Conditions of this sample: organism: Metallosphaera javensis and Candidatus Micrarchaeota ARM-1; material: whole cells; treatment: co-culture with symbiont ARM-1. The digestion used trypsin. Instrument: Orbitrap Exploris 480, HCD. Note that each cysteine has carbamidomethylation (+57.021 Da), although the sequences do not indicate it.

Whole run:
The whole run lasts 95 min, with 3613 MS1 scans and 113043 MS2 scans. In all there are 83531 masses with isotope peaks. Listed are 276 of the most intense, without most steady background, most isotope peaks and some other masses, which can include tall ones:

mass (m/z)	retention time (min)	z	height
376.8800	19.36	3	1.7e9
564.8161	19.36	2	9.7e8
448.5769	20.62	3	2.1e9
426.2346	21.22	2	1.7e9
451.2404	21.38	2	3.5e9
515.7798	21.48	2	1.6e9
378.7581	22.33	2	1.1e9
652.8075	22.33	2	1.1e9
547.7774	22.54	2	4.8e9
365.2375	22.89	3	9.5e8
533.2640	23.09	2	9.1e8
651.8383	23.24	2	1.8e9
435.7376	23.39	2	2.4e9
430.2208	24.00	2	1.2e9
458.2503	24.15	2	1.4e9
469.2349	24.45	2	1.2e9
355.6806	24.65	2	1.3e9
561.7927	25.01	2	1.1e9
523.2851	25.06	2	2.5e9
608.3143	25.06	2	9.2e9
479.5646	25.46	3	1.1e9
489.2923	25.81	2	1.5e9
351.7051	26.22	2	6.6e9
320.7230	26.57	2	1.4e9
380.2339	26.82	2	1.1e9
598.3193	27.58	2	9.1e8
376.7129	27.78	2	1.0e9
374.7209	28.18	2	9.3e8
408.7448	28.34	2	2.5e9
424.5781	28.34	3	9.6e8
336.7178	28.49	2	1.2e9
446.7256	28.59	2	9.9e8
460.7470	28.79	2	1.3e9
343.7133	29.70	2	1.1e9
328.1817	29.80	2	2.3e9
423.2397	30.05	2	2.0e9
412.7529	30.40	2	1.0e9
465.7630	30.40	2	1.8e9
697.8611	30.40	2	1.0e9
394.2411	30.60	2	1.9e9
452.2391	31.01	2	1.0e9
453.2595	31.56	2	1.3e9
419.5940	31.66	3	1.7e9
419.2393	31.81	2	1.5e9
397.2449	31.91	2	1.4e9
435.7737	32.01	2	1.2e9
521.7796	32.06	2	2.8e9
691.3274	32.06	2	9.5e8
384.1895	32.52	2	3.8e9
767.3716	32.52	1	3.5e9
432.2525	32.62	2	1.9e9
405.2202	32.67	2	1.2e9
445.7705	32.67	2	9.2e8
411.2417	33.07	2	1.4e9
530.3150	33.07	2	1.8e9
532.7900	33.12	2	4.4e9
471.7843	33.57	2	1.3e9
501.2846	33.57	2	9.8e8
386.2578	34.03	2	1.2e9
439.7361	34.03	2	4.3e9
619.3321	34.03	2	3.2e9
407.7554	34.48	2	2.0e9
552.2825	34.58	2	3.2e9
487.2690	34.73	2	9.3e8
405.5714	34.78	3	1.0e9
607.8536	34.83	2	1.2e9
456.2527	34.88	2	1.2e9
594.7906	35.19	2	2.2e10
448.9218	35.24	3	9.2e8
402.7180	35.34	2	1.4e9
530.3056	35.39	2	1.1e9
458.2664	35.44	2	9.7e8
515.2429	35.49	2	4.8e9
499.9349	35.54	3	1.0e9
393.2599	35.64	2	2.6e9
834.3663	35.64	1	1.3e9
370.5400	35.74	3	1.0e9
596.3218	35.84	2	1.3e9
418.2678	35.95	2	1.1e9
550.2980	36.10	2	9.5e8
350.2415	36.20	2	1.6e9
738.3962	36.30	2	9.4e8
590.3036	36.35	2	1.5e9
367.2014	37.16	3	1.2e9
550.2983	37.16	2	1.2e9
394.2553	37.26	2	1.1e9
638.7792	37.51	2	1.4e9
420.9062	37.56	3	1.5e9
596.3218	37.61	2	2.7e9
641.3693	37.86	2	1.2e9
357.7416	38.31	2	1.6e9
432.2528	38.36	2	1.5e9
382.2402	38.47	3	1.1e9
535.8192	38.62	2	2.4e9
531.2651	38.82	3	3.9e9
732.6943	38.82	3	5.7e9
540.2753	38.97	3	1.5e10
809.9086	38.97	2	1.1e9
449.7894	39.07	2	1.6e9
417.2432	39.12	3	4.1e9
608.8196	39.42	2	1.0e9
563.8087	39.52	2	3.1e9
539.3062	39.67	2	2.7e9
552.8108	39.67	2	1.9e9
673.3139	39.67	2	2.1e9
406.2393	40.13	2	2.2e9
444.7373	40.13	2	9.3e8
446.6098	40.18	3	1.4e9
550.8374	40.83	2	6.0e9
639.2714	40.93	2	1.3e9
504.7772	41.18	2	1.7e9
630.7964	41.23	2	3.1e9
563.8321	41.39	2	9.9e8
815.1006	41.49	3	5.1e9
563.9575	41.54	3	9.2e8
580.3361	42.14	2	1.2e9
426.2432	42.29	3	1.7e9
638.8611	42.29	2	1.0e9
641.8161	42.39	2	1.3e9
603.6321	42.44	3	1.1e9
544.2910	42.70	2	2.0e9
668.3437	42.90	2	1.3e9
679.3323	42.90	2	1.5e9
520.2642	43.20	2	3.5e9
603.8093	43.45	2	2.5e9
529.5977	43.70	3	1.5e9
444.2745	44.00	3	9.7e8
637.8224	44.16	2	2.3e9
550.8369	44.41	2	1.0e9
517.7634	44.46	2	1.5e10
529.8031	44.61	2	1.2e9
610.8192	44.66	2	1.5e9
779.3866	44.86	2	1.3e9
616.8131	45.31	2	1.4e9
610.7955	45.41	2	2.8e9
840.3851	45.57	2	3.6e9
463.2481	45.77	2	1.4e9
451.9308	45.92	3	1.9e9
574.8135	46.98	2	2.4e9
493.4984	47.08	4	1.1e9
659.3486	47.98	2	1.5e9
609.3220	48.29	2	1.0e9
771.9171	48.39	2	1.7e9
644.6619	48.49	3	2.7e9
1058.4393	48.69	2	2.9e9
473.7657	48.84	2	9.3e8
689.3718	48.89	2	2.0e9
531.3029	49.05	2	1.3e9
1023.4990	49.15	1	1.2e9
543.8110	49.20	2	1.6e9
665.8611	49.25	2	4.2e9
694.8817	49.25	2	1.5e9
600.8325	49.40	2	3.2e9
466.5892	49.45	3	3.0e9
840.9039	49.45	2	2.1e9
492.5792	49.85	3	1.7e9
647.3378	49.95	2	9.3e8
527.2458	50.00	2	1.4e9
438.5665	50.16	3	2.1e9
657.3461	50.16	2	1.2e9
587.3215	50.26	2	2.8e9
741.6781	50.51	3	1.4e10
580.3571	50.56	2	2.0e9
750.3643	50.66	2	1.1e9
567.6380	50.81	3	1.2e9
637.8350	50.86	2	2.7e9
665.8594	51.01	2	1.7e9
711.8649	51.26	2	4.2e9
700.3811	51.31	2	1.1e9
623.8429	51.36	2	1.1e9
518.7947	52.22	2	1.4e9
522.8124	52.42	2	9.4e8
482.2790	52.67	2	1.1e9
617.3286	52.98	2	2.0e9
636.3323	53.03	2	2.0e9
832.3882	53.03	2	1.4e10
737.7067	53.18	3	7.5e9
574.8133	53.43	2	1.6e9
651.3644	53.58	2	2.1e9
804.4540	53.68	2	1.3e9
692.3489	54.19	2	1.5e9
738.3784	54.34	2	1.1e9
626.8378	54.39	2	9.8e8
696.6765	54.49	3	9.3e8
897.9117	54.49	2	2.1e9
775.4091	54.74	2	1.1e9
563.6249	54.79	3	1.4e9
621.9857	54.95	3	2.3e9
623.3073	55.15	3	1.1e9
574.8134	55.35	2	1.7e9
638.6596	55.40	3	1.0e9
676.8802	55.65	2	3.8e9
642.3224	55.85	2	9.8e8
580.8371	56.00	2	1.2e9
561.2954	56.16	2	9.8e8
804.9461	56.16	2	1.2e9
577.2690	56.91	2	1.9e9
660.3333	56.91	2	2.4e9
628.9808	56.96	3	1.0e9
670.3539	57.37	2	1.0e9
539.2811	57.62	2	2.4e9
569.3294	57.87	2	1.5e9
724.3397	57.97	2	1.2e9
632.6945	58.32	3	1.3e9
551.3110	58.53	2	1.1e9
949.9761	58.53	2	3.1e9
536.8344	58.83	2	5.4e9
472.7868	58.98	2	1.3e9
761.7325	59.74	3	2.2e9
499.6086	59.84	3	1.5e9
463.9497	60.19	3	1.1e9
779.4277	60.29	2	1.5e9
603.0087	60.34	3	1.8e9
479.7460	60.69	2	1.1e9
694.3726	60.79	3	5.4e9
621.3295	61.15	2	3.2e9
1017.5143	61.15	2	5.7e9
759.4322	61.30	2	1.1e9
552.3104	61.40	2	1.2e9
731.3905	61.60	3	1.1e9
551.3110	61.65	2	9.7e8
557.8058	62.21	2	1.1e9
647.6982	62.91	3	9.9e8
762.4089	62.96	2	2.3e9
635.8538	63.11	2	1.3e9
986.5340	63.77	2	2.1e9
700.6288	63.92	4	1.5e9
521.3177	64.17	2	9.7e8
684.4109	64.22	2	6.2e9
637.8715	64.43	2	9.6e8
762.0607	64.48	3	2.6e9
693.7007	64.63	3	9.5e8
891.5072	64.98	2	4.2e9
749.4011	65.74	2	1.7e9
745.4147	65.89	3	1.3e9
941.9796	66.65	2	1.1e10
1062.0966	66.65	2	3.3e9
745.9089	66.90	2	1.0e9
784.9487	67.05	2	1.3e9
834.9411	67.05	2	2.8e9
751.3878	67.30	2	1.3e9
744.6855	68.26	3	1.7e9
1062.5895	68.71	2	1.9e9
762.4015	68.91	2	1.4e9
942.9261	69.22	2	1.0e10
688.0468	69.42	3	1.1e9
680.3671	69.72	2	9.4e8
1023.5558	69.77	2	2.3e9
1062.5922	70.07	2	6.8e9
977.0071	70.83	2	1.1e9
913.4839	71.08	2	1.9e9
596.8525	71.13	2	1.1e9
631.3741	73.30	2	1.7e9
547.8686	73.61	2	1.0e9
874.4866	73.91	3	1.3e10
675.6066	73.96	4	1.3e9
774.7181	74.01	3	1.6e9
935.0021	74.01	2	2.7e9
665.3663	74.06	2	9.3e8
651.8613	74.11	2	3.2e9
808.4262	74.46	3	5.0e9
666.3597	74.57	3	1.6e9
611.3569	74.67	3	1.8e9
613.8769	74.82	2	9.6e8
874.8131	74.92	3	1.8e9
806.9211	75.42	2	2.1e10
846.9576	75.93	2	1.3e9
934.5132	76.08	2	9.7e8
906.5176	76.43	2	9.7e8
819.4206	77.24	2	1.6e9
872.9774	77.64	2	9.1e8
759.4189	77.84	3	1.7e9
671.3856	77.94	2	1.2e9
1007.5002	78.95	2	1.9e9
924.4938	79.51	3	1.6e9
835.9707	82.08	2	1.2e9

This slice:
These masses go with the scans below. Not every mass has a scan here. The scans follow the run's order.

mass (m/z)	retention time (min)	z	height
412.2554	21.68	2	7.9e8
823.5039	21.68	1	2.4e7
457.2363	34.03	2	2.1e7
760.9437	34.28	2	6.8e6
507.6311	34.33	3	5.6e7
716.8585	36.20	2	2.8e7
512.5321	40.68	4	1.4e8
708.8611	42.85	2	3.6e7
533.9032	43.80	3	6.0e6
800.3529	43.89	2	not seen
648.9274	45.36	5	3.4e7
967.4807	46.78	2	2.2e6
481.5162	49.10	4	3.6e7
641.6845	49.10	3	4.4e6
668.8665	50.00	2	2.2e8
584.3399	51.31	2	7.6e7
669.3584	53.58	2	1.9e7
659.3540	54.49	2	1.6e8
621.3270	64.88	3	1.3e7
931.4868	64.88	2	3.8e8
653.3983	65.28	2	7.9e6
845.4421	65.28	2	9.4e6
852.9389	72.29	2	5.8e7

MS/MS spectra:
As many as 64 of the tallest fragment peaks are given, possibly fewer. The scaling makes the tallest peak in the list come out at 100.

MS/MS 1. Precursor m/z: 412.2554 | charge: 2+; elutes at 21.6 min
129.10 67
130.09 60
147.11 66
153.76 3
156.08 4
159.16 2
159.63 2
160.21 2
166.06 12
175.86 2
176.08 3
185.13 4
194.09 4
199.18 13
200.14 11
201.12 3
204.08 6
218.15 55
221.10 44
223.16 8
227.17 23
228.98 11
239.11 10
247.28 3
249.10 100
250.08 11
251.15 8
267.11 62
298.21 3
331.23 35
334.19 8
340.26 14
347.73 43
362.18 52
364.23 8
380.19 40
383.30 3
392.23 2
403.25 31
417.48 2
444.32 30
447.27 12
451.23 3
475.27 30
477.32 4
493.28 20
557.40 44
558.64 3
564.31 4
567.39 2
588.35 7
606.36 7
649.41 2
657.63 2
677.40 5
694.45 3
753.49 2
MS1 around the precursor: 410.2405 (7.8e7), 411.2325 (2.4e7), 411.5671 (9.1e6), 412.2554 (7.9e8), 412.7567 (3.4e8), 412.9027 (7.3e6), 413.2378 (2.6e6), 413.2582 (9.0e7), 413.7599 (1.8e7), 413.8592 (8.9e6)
Labelled peaks:
129.10 → y1-H2O+
130.09 → y1-NH3+
147.11 → y1+
185.13 → internal LA
199.18 → internal II-CO
200.14 → y2-H2O+
201.12 → y2-NH3+
218.15 → y2+
223.16 → internal HI-CO
227.17 → internal II
239.11 → a2+
249.10 → b2-H2O+
251.15 → internal HI
267.11 → b2+
298.21 → internal ILA
331.23 → y3+
340.26 → internal IIL
347.73 → y6++
362.18 → b3-H2O+
364.23 → internal HII
380.19 → b3+
403.25 → precursor-H2O++
444.32 → y4+
475.27 → b4-H2O+
477.32 → internal HIIL
493.28 → b4+
557.40 → y5+
588.35 → b5-H2O+
606.36 → b5+
649.41 → a6+
677.40 → b6+
Match: EHIILAK (confidence 0.99)

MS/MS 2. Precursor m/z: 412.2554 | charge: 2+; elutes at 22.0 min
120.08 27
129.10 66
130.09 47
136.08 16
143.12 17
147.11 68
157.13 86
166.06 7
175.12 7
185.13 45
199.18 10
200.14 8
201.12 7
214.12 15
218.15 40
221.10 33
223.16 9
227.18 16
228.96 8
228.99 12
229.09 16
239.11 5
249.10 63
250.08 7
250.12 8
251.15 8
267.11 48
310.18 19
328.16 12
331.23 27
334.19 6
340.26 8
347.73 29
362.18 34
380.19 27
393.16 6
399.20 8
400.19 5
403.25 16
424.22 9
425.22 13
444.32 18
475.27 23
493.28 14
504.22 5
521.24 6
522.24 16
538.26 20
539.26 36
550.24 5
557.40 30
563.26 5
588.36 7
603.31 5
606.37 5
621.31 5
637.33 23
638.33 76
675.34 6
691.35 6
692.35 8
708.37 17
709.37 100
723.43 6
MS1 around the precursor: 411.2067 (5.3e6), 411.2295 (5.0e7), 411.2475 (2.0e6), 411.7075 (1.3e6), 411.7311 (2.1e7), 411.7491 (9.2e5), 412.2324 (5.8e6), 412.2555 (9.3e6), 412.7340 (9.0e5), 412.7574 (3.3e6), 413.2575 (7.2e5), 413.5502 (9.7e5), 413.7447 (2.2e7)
Same precursor as scan 1 and at about the same time. The peaks in common include that scan's b4+, b5+, y1+, y2+, y3+, y4+, y5+ and y6++.
Labelled peaks:
129.10 → y1-H2O+
130.09 → y1-NH3+
147.11 → y1+
200.14 → y2-H2O+
201.12 → y2-NH3+
218.15 → y2+
239.11 → a2+
249.10 → b2-H2O+
267.11 → b2+
331.23 → y3+
340.26 → internal IIL
347.73 → y6++
362.18 → b3-H2O+
380.19 → b3+
403.25 → precursor-H2O++
444.32 → y4+
475.27 → b4-H2O+
493.28 → b4+
557.40 → y5+
606.37 → b5+
Match: EHIILAK (confidence 0.99)

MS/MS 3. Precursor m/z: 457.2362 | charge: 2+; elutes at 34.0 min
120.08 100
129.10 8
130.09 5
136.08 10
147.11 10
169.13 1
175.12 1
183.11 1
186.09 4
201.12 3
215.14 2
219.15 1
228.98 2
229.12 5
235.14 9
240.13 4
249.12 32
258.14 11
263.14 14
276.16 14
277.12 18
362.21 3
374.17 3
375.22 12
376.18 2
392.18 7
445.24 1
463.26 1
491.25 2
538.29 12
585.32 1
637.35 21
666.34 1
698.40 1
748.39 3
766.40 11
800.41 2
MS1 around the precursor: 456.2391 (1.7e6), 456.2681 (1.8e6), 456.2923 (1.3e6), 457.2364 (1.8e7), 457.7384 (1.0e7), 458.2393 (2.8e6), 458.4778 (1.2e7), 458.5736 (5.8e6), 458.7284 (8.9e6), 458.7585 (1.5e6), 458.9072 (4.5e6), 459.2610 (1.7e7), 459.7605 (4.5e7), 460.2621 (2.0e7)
Labelled peaks:
120.08 → imm F
129.10 → y1-H2O+
130.09 → y1-NH3+
136.08 → imm Y
147.11 → y1+
201.12 → internal EV-CO
229.12 → internal EV
235.14 → internal VY-CO
249.12 → a2+
258.14 → y2-H2O+
263.14 → internal VY
276.16 → y2+
277.12 → b2+
362.21 → internal VYV
374.17 → internal EVY-H2O
375.22 → y3+
392.18 → internal EVY
491.25 → internal EVYV
538.29 → y4+
637.35 → y5+
748.39 → y6-H2O+
766.40 → y6+
Match: FEVYVEK (confidence 0.99)

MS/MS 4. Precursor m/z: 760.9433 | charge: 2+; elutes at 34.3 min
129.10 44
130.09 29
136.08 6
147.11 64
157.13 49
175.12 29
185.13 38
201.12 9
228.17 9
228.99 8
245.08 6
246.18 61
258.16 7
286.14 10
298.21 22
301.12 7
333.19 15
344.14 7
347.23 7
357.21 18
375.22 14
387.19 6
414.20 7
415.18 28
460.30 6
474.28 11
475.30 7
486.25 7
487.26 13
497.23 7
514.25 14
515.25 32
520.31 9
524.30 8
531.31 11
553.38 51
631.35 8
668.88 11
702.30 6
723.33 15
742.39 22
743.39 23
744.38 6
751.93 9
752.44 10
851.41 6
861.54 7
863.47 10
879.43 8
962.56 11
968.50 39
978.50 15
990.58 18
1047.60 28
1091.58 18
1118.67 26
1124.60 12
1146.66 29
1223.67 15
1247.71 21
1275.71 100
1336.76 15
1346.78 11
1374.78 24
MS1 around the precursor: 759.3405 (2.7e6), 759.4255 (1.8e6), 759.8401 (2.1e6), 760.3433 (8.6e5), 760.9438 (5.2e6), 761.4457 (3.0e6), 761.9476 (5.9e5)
Labelled peaks:
129.10 → y1-H2O+
130.09 → y1-NH3+
147.11 → y1+
157.13 → a2+
185.13 → b2+
228.17 → y2-H2O+
246.18 → y2+
286.14 → internal EGV
298.21 → b3+
301.12 → internal NEG
357.21 → y3-H2O+
375.22 → y3+
415.18 → internal EGVE
497.23 → internal PNEGV
524.30 → b10++
531.31 → y5+
553.38 → b5+
668.88 → y12++
751.93 → precursor-H2O++
752.44 → precursor-NH3++
861.54 → b8+
968.50 → y9+
990.58 → b9+
1047.60 → b10+
1118.67 → a11+
1124.60 → y10+
1146.66 → b11+
1223.67 → y11+
1247.71 → a12+
1275.71 → b12+
1336.76 → y12+
1346.78 → a13+
1374.78 → b13+
Match: AIIVRPPNEGVEVK (confidence 0.99)

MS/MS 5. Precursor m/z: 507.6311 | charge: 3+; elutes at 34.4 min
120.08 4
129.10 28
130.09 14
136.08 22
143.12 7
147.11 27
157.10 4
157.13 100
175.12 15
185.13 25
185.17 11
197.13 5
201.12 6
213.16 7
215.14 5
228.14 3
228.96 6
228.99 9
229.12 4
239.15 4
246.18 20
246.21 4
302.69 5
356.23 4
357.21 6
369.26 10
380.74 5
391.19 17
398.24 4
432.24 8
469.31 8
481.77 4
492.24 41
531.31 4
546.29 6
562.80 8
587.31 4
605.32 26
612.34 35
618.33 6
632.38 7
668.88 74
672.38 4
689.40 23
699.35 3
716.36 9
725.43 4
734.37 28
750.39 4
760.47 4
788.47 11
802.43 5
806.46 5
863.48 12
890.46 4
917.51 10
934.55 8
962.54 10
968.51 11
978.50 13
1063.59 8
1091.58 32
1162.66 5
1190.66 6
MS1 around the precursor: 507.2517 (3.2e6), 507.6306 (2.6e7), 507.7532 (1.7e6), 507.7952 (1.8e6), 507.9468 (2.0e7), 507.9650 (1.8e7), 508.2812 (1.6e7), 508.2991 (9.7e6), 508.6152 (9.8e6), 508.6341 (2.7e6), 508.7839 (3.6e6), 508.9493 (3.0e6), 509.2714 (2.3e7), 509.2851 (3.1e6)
Same neutral mass as scan 4, in a different charge state and at about the same time. The peaks in common include that scan's b2+, y1+, y2+, y5+, y9+ and y12++.
Labelled peaks:
129.10 → y1-H2O+
130.09 → y1-NH3+
147.11 → y1+
157.13 → a2+
185.13 → b2+
246.18 → y2+
357.21 → y3-H2O+
369.26 → internal IVR
531.31 → y5+
562.80 → y10++
612.34 → y11++
668.88 → y12++
968.51 → y9+
Match: AIIVRPPNEGVEVK (confidence 0.99)

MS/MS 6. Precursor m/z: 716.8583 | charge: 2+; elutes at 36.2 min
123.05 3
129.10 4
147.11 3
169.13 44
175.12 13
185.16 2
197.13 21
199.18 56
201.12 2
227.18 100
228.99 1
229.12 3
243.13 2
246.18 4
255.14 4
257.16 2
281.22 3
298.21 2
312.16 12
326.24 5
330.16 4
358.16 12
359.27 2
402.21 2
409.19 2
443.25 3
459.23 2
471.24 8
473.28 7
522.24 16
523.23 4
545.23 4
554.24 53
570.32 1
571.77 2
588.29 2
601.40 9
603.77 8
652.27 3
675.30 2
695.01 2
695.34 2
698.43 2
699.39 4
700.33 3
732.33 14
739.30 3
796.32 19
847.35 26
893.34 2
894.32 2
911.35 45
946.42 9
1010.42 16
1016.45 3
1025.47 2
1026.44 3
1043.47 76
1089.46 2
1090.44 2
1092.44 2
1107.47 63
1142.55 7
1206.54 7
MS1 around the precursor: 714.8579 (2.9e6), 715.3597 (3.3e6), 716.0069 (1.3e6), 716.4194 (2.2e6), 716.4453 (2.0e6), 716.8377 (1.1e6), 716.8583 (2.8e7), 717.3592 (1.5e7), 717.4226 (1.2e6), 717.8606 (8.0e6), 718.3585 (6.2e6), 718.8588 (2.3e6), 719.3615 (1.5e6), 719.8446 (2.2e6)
Labelled peaks:
169.13 → internal VP-CO
175.12 → y1+
197.13 → internal VP
199.18 → a2+
227.18 → b2+
312.16 → internal PVD
326.24 → b3+
409.19 → y3+
459.23 → y4-CH4SO+
522.24 → y10-CH4SO++
523.23 → y4+
545.23 → y10-H2O++
554.24 → y10++
571.77 → y11-CH4SO++
603.77 → y11++
652.27 → y5+
675.30 → y6-CH4SO+
732.33 → y7-CH4SO+
739.30 → y6+
796.32 → y7+
847.35 → y8-CH4SO+
893.34 → y8-H2O+
894.32 → y8-NH3+
911.35 → y8+
946.42 → y9-CH4SO+
1010.42 → y9+
1043.47 → y10-CH4SO+
1089.46 → y10-H2O+
1090.44 → y10-NH3+
1107.47 → y10+
1142.55 → y11-CH4SO+
1206.54 → y11+
Match: ILVPVDGSENSM(ox)R (confidence 0.99)

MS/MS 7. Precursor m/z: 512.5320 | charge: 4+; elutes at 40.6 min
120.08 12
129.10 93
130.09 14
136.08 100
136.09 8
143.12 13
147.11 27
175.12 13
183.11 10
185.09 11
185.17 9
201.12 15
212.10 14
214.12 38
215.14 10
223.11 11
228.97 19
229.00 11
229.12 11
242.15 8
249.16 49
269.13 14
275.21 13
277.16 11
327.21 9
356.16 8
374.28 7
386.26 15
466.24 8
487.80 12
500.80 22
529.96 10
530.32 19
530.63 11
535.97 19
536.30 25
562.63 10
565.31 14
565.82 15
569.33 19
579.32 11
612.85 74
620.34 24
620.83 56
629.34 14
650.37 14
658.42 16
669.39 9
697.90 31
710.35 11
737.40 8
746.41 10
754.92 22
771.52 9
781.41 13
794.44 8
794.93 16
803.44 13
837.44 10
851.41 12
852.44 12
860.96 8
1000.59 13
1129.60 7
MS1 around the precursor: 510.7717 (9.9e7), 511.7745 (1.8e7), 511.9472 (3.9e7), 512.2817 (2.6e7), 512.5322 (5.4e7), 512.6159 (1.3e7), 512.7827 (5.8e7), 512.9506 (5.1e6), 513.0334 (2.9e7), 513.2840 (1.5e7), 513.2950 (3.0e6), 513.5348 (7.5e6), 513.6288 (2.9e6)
Labelled peaks:
129.10 → y1-H2O+
130.09 → y1-NH3+
136.08 → imm Y
147.11 → y1+
183.11 → internal LS-H2O
201.12 → internal LS
212.10 → internal PN
214.12 → b3+
229.12 → internal ID
269.13 → internal PNG
275.21 → y2+
327.21 → b4+
374.28 → y3+
487.80 → y8++
535.97 → y14+++
536.30 → y14+++ 13C
569.33 → y9++
612.85 → y10++
669.39 → y11++
697.90 → y12++
710.35 → b8+
746.41 → y13-NH3++
754.92 → y13++
794.44 → y14-H2O++
794.93 → y14-NH3++
803.44 → y14++
852.44 → y15-NH3++
860.96 → y15++
Match: GGVIDPNGLSYSK(me)LEEVKK (confidence 0.50); else GGVIDPNGLSYSKLE(me)EVKK (confidence 0.15); else GGVIDPNGLSYSKLEE(me)VKK (confidence 0.15)

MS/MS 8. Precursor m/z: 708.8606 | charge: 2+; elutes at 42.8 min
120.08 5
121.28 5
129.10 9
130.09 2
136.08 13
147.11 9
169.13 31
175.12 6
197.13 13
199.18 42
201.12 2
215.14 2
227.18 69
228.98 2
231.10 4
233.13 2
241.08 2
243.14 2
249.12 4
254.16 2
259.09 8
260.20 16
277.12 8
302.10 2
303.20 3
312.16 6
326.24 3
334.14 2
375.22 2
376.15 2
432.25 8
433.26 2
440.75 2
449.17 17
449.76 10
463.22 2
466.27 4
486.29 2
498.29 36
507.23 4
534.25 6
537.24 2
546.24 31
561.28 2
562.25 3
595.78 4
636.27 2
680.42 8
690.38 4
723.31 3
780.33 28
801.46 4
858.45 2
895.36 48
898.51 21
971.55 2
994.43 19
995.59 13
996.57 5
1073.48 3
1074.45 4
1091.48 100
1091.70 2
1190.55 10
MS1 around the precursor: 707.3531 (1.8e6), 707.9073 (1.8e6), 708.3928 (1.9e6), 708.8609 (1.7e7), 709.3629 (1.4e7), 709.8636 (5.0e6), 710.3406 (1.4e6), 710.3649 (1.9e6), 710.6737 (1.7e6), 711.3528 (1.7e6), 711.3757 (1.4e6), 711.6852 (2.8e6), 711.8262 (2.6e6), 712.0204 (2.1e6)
Against scan 6, this peptide measures about 16.00 Da lighter. Shared peaks include that scan's b2+, b3+ and y1+. Moved by the same mass: scan 6's y4+ to 507.23, y5+ to 636.27, y6+ to 723.31, y7+ to 780.33, y8+ to 895.36.
Labelled peaks:
169.13 → internal VP-CO
175.12 → y1+
197.13 → internal VP
199.18 → a2+
227.18 → b2+
312.16 → internal PVD
326.24 → b3+
507.23 → y4+
537.24 → y10-H2O++
546.24 → y10++
595.78 → y11++
636.27 → y5+
723.31 → y6+
780.33 → y7+
895.36 → y8+
994.43 → y9+
1073.48 → y10-H2O+
1074.45 → y10-NH3+
1091.48 → y10+
1190.55 → y11+
Match: ILVPVDGSENSMR (confidence 0.99)

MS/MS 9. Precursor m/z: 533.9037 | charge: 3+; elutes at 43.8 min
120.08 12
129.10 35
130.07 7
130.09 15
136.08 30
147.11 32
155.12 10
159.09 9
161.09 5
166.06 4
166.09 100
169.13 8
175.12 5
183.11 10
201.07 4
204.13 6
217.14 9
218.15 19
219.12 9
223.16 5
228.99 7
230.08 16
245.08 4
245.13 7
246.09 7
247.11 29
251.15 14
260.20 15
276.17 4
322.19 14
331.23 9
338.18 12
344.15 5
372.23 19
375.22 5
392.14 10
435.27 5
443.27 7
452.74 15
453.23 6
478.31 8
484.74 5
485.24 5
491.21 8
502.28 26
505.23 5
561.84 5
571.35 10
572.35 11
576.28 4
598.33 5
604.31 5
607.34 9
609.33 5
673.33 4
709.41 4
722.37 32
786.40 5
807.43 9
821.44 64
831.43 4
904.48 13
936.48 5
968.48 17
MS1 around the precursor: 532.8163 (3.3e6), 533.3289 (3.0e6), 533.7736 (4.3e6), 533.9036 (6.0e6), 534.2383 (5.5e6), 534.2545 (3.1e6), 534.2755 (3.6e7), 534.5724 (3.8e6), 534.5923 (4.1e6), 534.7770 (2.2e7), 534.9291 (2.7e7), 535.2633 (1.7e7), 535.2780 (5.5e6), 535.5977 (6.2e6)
Labelled peaks: none
Match: none found
Some peaks fit a peptide that may have been co-isolated: VM(ox)VDEFLAK, charge 2, m/z 534.28; its peaks: y1+ 147.11, y2+ 218.15, b2+ 247.11, y3+ 331.23, y4+ 478.31, y5+ 607.34, y6+ 722.37, y7+ 821.44, y8+ 968.48

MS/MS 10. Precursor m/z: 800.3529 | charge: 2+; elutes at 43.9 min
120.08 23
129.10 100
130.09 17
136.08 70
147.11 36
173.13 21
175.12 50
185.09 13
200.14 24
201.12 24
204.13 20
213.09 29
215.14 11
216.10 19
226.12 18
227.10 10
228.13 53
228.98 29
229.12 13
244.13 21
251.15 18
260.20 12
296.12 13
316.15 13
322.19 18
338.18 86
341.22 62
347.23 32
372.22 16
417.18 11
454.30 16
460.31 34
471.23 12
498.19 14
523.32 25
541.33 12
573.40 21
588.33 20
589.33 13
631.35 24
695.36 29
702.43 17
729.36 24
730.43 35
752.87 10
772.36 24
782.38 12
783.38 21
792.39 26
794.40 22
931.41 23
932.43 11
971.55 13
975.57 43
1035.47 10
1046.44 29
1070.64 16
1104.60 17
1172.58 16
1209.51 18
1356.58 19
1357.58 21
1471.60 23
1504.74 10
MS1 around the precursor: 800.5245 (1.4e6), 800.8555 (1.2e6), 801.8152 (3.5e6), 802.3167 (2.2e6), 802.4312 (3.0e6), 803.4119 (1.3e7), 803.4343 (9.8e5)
Labelled peaks:
120.08 → imm F
136.08 → imm Y
175.12 → y1+
226.12 → b2-H2O+
227.10 → b2-NH3+
244.13 → b2+
338.18 → y2+
729.36 → y5+
931.41 → y7+
1046.44 → y8+
1209.51 → y9+
1356.58 → y10+
1357.58 → y10+ 13C
1471.60 → y11+
Match: KDFYDSDYIDYR (confidence 0.99)

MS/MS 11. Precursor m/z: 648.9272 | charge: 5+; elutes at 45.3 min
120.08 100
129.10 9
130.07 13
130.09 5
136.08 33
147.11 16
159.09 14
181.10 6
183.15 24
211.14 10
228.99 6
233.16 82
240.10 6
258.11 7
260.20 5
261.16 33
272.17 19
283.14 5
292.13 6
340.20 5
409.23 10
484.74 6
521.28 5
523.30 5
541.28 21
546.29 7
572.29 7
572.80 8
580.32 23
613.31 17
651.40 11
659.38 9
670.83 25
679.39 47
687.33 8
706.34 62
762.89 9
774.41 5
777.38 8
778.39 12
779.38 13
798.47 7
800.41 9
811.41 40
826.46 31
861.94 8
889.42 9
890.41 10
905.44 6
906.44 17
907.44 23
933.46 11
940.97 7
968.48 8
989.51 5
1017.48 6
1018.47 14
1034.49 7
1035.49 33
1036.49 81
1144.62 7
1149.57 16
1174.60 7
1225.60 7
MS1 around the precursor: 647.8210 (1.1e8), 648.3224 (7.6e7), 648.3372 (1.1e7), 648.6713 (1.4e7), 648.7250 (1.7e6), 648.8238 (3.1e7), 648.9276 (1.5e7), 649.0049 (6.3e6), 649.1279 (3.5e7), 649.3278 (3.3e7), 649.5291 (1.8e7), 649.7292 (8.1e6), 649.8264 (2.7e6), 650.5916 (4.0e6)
Labelled peaks: none
Match: no reliable match

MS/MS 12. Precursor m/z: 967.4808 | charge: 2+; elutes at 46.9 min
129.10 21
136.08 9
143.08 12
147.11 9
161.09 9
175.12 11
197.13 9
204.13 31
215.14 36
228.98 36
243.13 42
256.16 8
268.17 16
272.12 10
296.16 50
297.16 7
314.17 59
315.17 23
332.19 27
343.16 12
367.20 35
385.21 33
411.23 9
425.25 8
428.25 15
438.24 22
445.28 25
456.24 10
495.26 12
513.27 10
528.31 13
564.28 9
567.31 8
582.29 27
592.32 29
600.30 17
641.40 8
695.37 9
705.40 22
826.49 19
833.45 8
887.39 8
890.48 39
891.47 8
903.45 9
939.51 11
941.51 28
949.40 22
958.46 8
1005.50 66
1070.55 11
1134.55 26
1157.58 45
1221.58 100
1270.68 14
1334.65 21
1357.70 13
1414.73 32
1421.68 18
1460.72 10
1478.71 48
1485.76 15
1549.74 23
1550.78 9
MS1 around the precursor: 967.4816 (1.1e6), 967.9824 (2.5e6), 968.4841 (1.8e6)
Labelled peaks:
129.10 → y1-H2O+
143.08 → internal AA
147.11 → y1+
204.13 → y2+
215.14 → a2+
243.13 → b2+
256.16 → internal LAA
296.16 → b3-H2O+
314.17 → b3+
315.17 → y3-NH3+
332.19 → y3+
367.20 → b4-H2O+
385.21 → b4+
428.25 → y4-NH3+
438.24 → b5-H2O+
445.28 → y4+
456.24 → b5+
495.26 → b6-H2O+
513.27 → b6+
528.31 → y5-CH4SO+
582.29 → b7-H2O+
592.32 → y5+
600.30 → b7+
695.37 → b8-H2O+
705.40 → y6+
833.45 → y7+
890.48 → y8+
941.51 → y9-CH4SO+
1005.50 → y9+
1070.55 → y10-CH4SO+
1134.55 → y10+
1157.58 → y11-CH4SO+
1221.58 → y11+
1334.65 → y12+
1357.70 → y13-CH4SO+
1421.68 → y13+
1460.72 → y14-H2O+
1478.71 → y14+
1485.76 → y15-CH4SO+
1549.74 → y15+
Match: ELAAAGSISEN(deam)GQLM(ox)IQGK (confidence 0.99)

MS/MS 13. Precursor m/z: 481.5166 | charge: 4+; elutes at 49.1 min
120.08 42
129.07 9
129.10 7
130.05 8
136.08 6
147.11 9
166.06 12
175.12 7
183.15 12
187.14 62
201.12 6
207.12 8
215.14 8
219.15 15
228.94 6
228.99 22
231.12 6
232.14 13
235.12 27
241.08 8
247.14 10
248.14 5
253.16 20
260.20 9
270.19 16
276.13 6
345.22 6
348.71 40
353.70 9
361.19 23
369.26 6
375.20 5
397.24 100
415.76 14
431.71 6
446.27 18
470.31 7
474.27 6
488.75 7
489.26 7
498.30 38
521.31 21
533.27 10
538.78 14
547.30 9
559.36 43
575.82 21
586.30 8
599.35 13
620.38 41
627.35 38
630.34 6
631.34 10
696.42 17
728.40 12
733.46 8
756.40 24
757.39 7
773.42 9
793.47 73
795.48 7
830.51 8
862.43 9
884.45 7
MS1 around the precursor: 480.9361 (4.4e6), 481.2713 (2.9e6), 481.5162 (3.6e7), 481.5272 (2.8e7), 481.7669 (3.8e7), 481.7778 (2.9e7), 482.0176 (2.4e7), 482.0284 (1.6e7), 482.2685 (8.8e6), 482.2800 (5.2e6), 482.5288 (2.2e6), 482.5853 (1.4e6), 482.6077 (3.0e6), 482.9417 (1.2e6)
Labelled peaks:
120.08 → imm F
175.12 → y1+
187.14 → internal LT-CO
207.12 → internal PH-CO
215.14 → internal LT
219.15 → internal FV-CO
232.14 → y2+
235.12 → internal PH
247.14 → internal FV
248.14 → internal QF-CO
253.16 → b2-NH3+
270.19 → b2+
276.13 → internal QF
345.22 → y3+
348.71 → y6++
369.26 → b3+
375.20 → internal QFV
397.24 → y7++
446.27 → y4+
470.31 → a4+
498.30 → b4+
559.36 → y5+
575.82 → y10-NH3++
599.35 → a5+
627.35 → b5+
696.42 → y6+
728.40 → a6+
756.40 → b6+
793.47 → y7+
884.45 → b7+
Match: VR(me)VEEEQFVPHLTLGR (confidence 0.85)

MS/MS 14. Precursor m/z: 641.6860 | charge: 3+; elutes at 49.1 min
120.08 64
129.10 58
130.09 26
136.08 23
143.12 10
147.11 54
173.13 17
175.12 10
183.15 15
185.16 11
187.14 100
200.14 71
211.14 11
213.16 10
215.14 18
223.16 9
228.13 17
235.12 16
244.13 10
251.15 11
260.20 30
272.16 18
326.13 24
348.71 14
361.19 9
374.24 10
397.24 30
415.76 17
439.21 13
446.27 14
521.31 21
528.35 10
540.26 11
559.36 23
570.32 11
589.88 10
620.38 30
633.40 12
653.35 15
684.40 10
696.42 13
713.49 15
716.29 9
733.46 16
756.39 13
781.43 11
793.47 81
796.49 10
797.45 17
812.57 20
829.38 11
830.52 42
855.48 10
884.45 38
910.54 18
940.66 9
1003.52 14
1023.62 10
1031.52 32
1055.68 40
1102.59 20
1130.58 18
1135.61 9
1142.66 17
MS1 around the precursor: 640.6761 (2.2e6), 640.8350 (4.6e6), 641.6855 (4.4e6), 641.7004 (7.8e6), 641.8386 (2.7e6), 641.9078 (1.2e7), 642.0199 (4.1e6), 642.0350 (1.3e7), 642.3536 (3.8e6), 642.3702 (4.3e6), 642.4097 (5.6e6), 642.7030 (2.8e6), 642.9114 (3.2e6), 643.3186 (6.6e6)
Labelled peaks:
120.08 → b2-NH3++
175.12 → y1+
272.16 → internal TLG
348.71 → y6++
397.24 → y7++
446.27 → y4+
559.36 → y5+
696.42 → y6+
756.39 → b6+
793.47 → y7+
884.45 → b7+
1003.52 → a8+
1031.52 → b8+
1102.59 → a9+
1130.58 → b9+
Match: VRVE(me)EEQFVPHLTLGR (confidence 0.25); else VRVEE(me)EQFVPHLTLGR (confidence 0.25); else VRVEEE(me)QFVPHLTLGR (confidence 0.25); else VR(me)VEEEQFVPHLTLGR (confidence 0.15)

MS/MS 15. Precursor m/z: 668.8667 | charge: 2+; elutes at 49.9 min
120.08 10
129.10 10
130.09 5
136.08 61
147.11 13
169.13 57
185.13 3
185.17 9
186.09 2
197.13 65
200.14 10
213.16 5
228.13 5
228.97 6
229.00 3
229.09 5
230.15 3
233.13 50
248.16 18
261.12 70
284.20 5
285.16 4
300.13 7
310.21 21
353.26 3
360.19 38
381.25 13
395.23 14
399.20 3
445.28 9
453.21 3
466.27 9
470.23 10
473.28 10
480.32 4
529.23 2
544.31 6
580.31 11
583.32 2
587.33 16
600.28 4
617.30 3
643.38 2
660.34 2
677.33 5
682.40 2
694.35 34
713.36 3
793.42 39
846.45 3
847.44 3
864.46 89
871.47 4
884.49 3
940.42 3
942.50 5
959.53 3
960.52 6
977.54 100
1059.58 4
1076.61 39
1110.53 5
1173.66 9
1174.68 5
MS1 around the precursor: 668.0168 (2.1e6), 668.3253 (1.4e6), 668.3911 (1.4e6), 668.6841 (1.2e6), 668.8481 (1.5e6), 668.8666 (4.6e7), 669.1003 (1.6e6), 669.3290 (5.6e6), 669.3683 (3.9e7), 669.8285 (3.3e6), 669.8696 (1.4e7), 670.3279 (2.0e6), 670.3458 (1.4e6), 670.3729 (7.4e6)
Labelled peaks:
120.08 → imm F
129.10 → y1-H2O+
130.09 → y1-NH3+
136.08 → imm Y
147.11 → y1+
169.13 → internal PV-CO
185.13 → internal IA
185.17 → internal VI-CO
186.09 → internal NA
197.13 → internal PV
213.16 → internal VI
229.09 → internal NN
230.15 → y2-H2O+
233.13 → a2+
248.16 → y2+
261.12 → b2+
284.20 → internal VIA
285.16 → internal AVN
300.13 → internal NNA
310.21 → internal PVI
360.19 → b3+
381.25 → internal PVIA
395.23 → y3+
399.20 → internal AVNN
445.28 → a4+
466.27 → y4+
473.28 → b4+
480.32 → internal PVIAV
544.31 → b5+
580.31 → y5+
587.33 → y11++
643.38 → b6+
677.33 → y6-NH3+
694.35 → y6+
793.42 → y7+
846.45 → y8-H2O+
847.44 → y8-NH3+
864.46 → y8+
871.47 → b8+
942.50 → b9+
959.53 → y9-H2O+
960.52 → y9-NH3+
977.54 → y9+
1059.58 → y10-NH3+
1076.61 → y10+
1173.66 → y11+
Match: YPVIAVNNAFTK (confidence 0.99)

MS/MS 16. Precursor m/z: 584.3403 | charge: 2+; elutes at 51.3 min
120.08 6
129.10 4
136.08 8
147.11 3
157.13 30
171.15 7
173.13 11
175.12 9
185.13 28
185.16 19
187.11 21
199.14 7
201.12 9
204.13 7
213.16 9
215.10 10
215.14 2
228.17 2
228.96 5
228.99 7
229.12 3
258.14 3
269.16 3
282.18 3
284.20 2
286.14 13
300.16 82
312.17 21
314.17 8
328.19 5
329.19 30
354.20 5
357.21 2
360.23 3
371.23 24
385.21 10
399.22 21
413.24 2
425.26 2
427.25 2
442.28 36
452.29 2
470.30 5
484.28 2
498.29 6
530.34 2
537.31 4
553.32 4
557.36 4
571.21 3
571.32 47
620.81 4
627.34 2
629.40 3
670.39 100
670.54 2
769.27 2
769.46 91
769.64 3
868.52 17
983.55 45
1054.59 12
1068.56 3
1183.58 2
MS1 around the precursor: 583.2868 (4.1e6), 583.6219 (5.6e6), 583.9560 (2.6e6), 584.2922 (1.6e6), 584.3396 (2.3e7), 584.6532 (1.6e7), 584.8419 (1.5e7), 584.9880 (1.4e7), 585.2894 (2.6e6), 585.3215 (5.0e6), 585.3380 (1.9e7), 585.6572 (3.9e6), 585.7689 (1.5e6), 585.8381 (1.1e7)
Labelled peaks:
157.13 → a2+
171.15 → internal VV-CO
175.12 → y1+
185.13 → b2+
187.11 → internal DV-CO
199.14 → internal VV
201.12 → internal VE-CO
215.10 → internal DV
229.12 → internal VE
286.14 → internal ADV
300.16 → b3+
312.17 → y3-NH3+
314.17 → internal DVV
328.19 → internal VVE
329.19 → y3+
371.23 → a4+
385.21 → internal ADVV
399.22 → b4+
413.24 → internal DVVV
427.25 → internal VVVE
442.28 → y4+
470.30 → a5+
498.29 → b5+
553.32 → y5-H2O+
571.32 → y5+
670.39 → y6+
769.46 → y7+
868.52 → y8+
983.55 → y9+
1054.59 → y10+
Match: IADVVVEIPGR (confidence 0.99)

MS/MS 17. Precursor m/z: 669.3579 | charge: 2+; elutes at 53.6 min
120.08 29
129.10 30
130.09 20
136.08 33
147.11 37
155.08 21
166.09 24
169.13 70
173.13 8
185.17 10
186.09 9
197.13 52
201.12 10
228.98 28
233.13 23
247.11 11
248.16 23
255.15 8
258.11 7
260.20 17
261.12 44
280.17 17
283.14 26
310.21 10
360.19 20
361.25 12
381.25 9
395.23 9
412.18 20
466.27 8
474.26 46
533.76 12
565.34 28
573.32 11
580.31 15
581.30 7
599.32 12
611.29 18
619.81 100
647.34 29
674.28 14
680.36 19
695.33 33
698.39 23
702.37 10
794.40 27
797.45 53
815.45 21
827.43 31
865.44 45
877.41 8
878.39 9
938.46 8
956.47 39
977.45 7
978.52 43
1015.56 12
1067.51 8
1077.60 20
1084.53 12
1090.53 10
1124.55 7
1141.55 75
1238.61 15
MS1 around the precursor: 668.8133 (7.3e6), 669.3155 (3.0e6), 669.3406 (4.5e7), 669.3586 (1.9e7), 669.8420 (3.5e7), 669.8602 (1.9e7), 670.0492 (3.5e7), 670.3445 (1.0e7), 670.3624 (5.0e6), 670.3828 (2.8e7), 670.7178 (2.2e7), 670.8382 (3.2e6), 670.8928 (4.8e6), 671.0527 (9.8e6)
Compared with scan 15, this peptide measures about 0.98 Da heavier. Recurring here: scan 15's b2+, b3+, y1+, y2+, y3+, y4+ and y5+. Shifted by that mass: scan 15's y6+ to 695.33, y7+ to 794.40, y8+ to 865.44, y9+ to 978.52, y10+ to 1077.60.
Labelled peaks:
120.08 → imm F
129.10 → y1-H2O+
130.09 → y1-NH3+
136.08 → imm Y
147.11 → y1+
233.13 → a2+
248.16 → y2+
261.12 → b2+
310.21 → internal PVI
360.19 → b3+
381.25 → internal PVIA
395.23 → y3+
466.27 → y4+
580.31 → y5+
695.33 → y6+
794.40 → y7+
865.44 → y8+
978.52 → y9+
1077.60 → y10+
Match: YPVIAVN(deam)NAFTK (confidence 0.85); else YPVIAVNN(deam)AFTK (confidence 0.10)

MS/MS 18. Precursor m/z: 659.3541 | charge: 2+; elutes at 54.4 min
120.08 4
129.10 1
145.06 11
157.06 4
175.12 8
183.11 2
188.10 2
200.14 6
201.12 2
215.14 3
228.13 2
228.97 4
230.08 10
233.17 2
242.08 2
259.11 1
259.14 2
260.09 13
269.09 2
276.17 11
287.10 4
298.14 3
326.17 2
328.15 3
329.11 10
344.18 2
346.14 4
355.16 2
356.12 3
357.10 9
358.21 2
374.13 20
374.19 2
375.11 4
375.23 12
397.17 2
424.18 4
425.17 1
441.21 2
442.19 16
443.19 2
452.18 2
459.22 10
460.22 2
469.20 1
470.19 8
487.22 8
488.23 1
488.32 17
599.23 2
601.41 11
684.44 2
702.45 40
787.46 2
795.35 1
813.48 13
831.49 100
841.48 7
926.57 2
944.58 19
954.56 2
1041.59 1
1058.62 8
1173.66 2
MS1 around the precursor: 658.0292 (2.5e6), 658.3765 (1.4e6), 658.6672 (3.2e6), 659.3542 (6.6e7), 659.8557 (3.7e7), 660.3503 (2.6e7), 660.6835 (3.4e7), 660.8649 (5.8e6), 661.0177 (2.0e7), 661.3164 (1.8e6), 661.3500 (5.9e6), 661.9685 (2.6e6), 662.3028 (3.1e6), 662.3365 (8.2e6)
Labelled peaks: none
Match: unknown

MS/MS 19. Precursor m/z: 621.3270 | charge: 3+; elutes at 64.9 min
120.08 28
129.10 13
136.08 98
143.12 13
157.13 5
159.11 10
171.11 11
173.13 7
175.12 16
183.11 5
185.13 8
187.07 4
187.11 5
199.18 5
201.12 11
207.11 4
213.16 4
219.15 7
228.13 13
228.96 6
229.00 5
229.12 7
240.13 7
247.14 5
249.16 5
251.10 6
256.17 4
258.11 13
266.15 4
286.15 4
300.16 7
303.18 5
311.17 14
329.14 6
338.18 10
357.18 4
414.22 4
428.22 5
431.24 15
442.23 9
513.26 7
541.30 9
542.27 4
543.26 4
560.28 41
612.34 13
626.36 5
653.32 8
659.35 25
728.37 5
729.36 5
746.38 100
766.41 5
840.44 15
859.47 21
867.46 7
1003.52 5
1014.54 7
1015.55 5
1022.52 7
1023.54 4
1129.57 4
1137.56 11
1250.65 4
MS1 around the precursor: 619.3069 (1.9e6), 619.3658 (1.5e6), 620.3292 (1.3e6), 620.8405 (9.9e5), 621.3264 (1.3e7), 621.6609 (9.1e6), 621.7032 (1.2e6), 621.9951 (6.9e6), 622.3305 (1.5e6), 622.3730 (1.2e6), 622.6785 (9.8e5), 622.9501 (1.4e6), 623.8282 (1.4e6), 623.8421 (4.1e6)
Labelled peaks:
136.08 → imm Y
143.12 → a2+
157.13 → internal AL-CO
159.11 → internal SV-CO
171.11 → b2+
173.13 → internal LS-CO
175.12 → y1+
183.11 → internal LS-H2O
185.13 → internal AL
187.07 → internal GE
187.11 → internal SV
201.12 → internal LS
228.13 → b3+
229.12 → internal LD
256.17 → internal ALA
258.11 → internal EQ
286.15 → y2-NH3+
300.16 → internal ALD
303.18 → y2+
329.14 → internal AGEA
357.18 → b4+
428.22 → b5+
431.24 → y3+
541.30 → b6+
542.27 → y4-H2O+
543.26 → y4-NH3+
560.28 → y4+
612.34 → b7+
659.35 → y5+
728.37 → y6-H2O+
729.36 → y6-NH3+
746.38 → y6+
840.44 → b9+
859.47 → y7+
1003.52 → b10+
1022.52 → y8+
1137.56 → y9+
1250.65 → y10+
Match: VAGEALALDYLSVEQQR (confidence 0.99)

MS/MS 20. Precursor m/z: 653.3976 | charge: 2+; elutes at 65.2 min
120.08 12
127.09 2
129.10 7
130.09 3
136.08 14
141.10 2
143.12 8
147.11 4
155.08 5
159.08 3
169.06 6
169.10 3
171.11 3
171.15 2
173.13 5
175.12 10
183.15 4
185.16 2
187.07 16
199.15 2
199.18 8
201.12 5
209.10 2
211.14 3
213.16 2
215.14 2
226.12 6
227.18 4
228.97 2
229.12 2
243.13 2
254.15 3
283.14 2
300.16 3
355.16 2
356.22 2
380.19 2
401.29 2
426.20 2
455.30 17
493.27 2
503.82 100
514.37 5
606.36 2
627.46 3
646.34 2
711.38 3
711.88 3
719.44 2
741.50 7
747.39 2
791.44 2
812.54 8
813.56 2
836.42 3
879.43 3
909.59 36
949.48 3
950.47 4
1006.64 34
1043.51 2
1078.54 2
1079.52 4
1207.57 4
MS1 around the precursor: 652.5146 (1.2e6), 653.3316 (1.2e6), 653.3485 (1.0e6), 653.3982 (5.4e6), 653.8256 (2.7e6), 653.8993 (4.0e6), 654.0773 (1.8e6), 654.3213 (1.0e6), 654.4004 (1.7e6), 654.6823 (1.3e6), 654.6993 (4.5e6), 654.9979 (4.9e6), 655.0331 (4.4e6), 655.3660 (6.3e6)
Labelled peaks: none
Match: unassigned

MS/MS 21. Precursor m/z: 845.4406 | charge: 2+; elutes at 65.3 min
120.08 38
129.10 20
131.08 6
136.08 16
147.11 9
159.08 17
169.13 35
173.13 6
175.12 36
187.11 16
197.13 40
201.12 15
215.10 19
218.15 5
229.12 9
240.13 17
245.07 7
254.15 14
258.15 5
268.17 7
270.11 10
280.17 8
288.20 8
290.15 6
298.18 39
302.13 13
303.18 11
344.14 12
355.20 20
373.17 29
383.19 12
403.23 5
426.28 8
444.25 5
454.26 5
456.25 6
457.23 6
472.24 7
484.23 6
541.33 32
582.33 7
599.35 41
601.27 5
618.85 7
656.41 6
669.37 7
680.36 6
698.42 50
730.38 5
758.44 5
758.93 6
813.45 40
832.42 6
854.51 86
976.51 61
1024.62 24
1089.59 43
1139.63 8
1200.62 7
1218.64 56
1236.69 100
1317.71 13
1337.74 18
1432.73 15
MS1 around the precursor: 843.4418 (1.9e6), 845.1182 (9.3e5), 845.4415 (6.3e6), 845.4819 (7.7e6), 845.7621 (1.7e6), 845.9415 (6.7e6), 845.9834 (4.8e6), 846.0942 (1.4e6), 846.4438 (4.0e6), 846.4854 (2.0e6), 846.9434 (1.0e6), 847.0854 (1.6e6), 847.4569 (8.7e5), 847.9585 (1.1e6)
Labelled peaks:
131.08 → a2+
136.08 → imm Y
159.08 → b2+
175.12 → y1+
240.13 → b3-H2O+
258.15 → b3+
290.15 → y2+
302.13 → internal SVD
344.14 → internal DVE
373.17 → b4+
403.23 → y3+
444.25 → a5+
457.23 → internal DVEL
472.24 → b5+
582.33 → y5-NH3+
599.35 → y5+
698.42 → y6+
813.45 → y7+
976.51 → y8+
1089.59 → y9+
1200.62 → y10-H2O+
1218.64 → y10+
1317.71 → y11+
1432.73 → y12+
Match: ASVDVELYN(deam)VPVIDR (confidence 0.99)

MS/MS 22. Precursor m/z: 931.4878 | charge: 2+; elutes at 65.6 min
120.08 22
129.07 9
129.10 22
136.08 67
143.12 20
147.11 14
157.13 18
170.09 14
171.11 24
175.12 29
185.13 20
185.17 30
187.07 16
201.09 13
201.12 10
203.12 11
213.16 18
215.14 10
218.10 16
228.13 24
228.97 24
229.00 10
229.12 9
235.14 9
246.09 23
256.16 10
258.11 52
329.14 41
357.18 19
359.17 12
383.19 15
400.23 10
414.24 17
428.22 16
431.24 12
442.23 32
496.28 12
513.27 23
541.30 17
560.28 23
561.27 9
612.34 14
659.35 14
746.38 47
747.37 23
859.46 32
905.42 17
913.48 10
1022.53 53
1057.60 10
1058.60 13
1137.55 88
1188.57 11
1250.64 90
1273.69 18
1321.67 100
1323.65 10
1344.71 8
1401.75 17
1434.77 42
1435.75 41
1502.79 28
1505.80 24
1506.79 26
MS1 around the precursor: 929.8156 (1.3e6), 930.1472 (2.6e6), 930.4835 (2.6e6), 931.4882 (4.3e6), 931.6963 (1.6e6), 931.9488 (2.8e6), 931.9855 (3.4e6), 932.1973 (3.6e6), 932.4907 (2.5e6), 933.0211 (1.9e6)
Same neutral mass as scan 19, at another charge. Recurring here: scan 19's y3+, y4+, y5+, y6+, y7+, y8+, y9+ and y10+.
Labelled peaks:
129.07 → internal AG
136.08 → imm Y
143.12 → a2+
157.13 → internal AL-CO
171.11 → b2+
175.12 → y1+
185.13 → internal AL
187.07 → internal GE
201.09 → internal EA
201.12 → internal LS
228.13 → b3+
229.12 → internal LD
256.16 → internal ALA
258.11 → internal EQ
329.14 → internal AGEA
357.18 → b4+
428.22 → b5+
431.24 → y3+
541.30 → b6+
560.28 → y4+
612.34 → b7+
659.35 → y5+
746.38 → y6+
859.46 → y7+
1022.53 → y8+
1137.55 → y9+
1250.64 → y10+
1321.67 → y11+
1434.77 → y12+
1505.80 → y13+
1506.79 → y13+ 13C
Match: VAGEALALDYLSVEQQR (confidence 0.99)

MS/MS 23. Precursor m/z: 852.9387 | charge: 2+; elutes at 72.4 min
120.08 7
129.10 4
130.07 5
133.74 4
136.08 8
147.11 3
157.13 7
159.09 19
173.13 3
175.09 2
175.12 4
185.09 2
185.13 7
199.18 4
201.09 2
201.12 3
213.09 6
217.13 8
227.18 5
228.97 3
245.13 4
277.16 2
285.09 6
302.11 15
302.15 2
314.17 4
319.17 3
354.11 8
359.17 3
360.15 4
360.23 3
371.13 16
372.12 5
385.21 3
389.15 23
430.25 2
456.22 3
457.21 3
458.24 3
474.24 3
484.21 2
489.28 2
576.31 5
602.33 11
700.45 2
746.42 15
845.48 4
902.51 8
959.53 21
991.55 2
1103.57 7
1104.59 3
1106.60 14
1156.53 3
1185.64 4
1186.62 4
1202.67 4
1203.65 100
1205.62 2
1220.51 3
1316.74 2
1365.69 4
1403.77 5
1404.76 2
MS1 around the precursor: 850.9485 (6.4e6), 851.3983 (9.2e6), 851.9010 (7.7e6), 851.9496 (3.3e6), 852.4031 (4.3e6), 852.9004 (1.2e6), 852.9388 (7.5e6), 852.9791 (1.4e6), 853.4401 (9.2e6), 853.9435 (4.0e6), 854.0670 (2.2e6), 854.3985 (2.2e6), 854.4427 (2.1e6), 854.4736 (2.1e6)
Labelled peaks:
120.08 → imm F
159.09 → imm W
173.13 → internal SL-CO
175.12 → y1+
201.12 → internal SL
217.13 → internal PF-CO
245.13 → internal PF
302.11 → b2+
302.15 → internal PFG
319.17 → y3+
359.17 → internal PFGG
371.13 → b3-H2O+
389.15 → b3+
458.24 → internal PFGGV
489.28 → y5+
576.31 → y6+
602.33 → y13++
746.42 → y8+
845.48 → y9+
902.51 → y10+
959.53 → y11+
1106.60 → y12+
1185.64 → y13-H2O+
1186.62 → y13-NH3+
1203.65 → y13+
1316.74 → y14+
1403.77 → y15+
Match: WDSLPFGGVGLSGIGSR (confidence 0.99)

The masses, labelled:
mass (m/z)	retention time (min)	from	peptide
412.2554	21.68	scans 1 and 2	EHIILAK
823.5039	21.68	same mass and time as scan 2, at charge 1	EHIILAK
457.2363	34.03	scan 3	FEVYVEK
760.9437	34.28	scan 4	AIIVRPPNEGVEVK
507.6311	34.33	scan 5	AIIVRPPNEGVEVK
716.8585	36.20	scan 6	ILVPVDGSENSM(ox)R
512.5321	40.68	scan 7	GGVIDPNGLSYSK(me)LEEVKK (site uncertain)
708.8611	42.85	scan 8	ILVPVDGSENSMR
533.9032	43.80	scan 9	no label
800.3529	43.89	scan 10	KDFYDSDYIDYR
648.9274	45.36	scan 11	no label
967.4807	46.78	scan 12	ELAAAGSISEN(deam)GQLM(ox)IQGK
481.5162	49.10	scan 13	VR(me)VEEEQFVPHLTLGR
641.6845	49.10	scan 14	VRVE(me)EEQFVPHLTLGR (site uncertain)
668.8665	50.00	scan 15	YPVIAVNNAFTK
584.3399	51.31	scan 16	IADVVVEIPGR
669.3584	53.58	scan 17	YPVIAVN(deam)NAFTK (site uncertain)
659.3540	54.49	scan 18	no label
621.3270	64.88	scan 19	VAGEALALDYLSVEQQR
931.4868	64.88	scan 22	VAGEALALDYLSVEQQR
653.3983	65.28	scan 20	no label
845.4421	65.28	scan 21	ASVDVELYN(deam)VPVIDR
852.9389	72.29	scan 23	WDSLPFGGVGLSGIGSR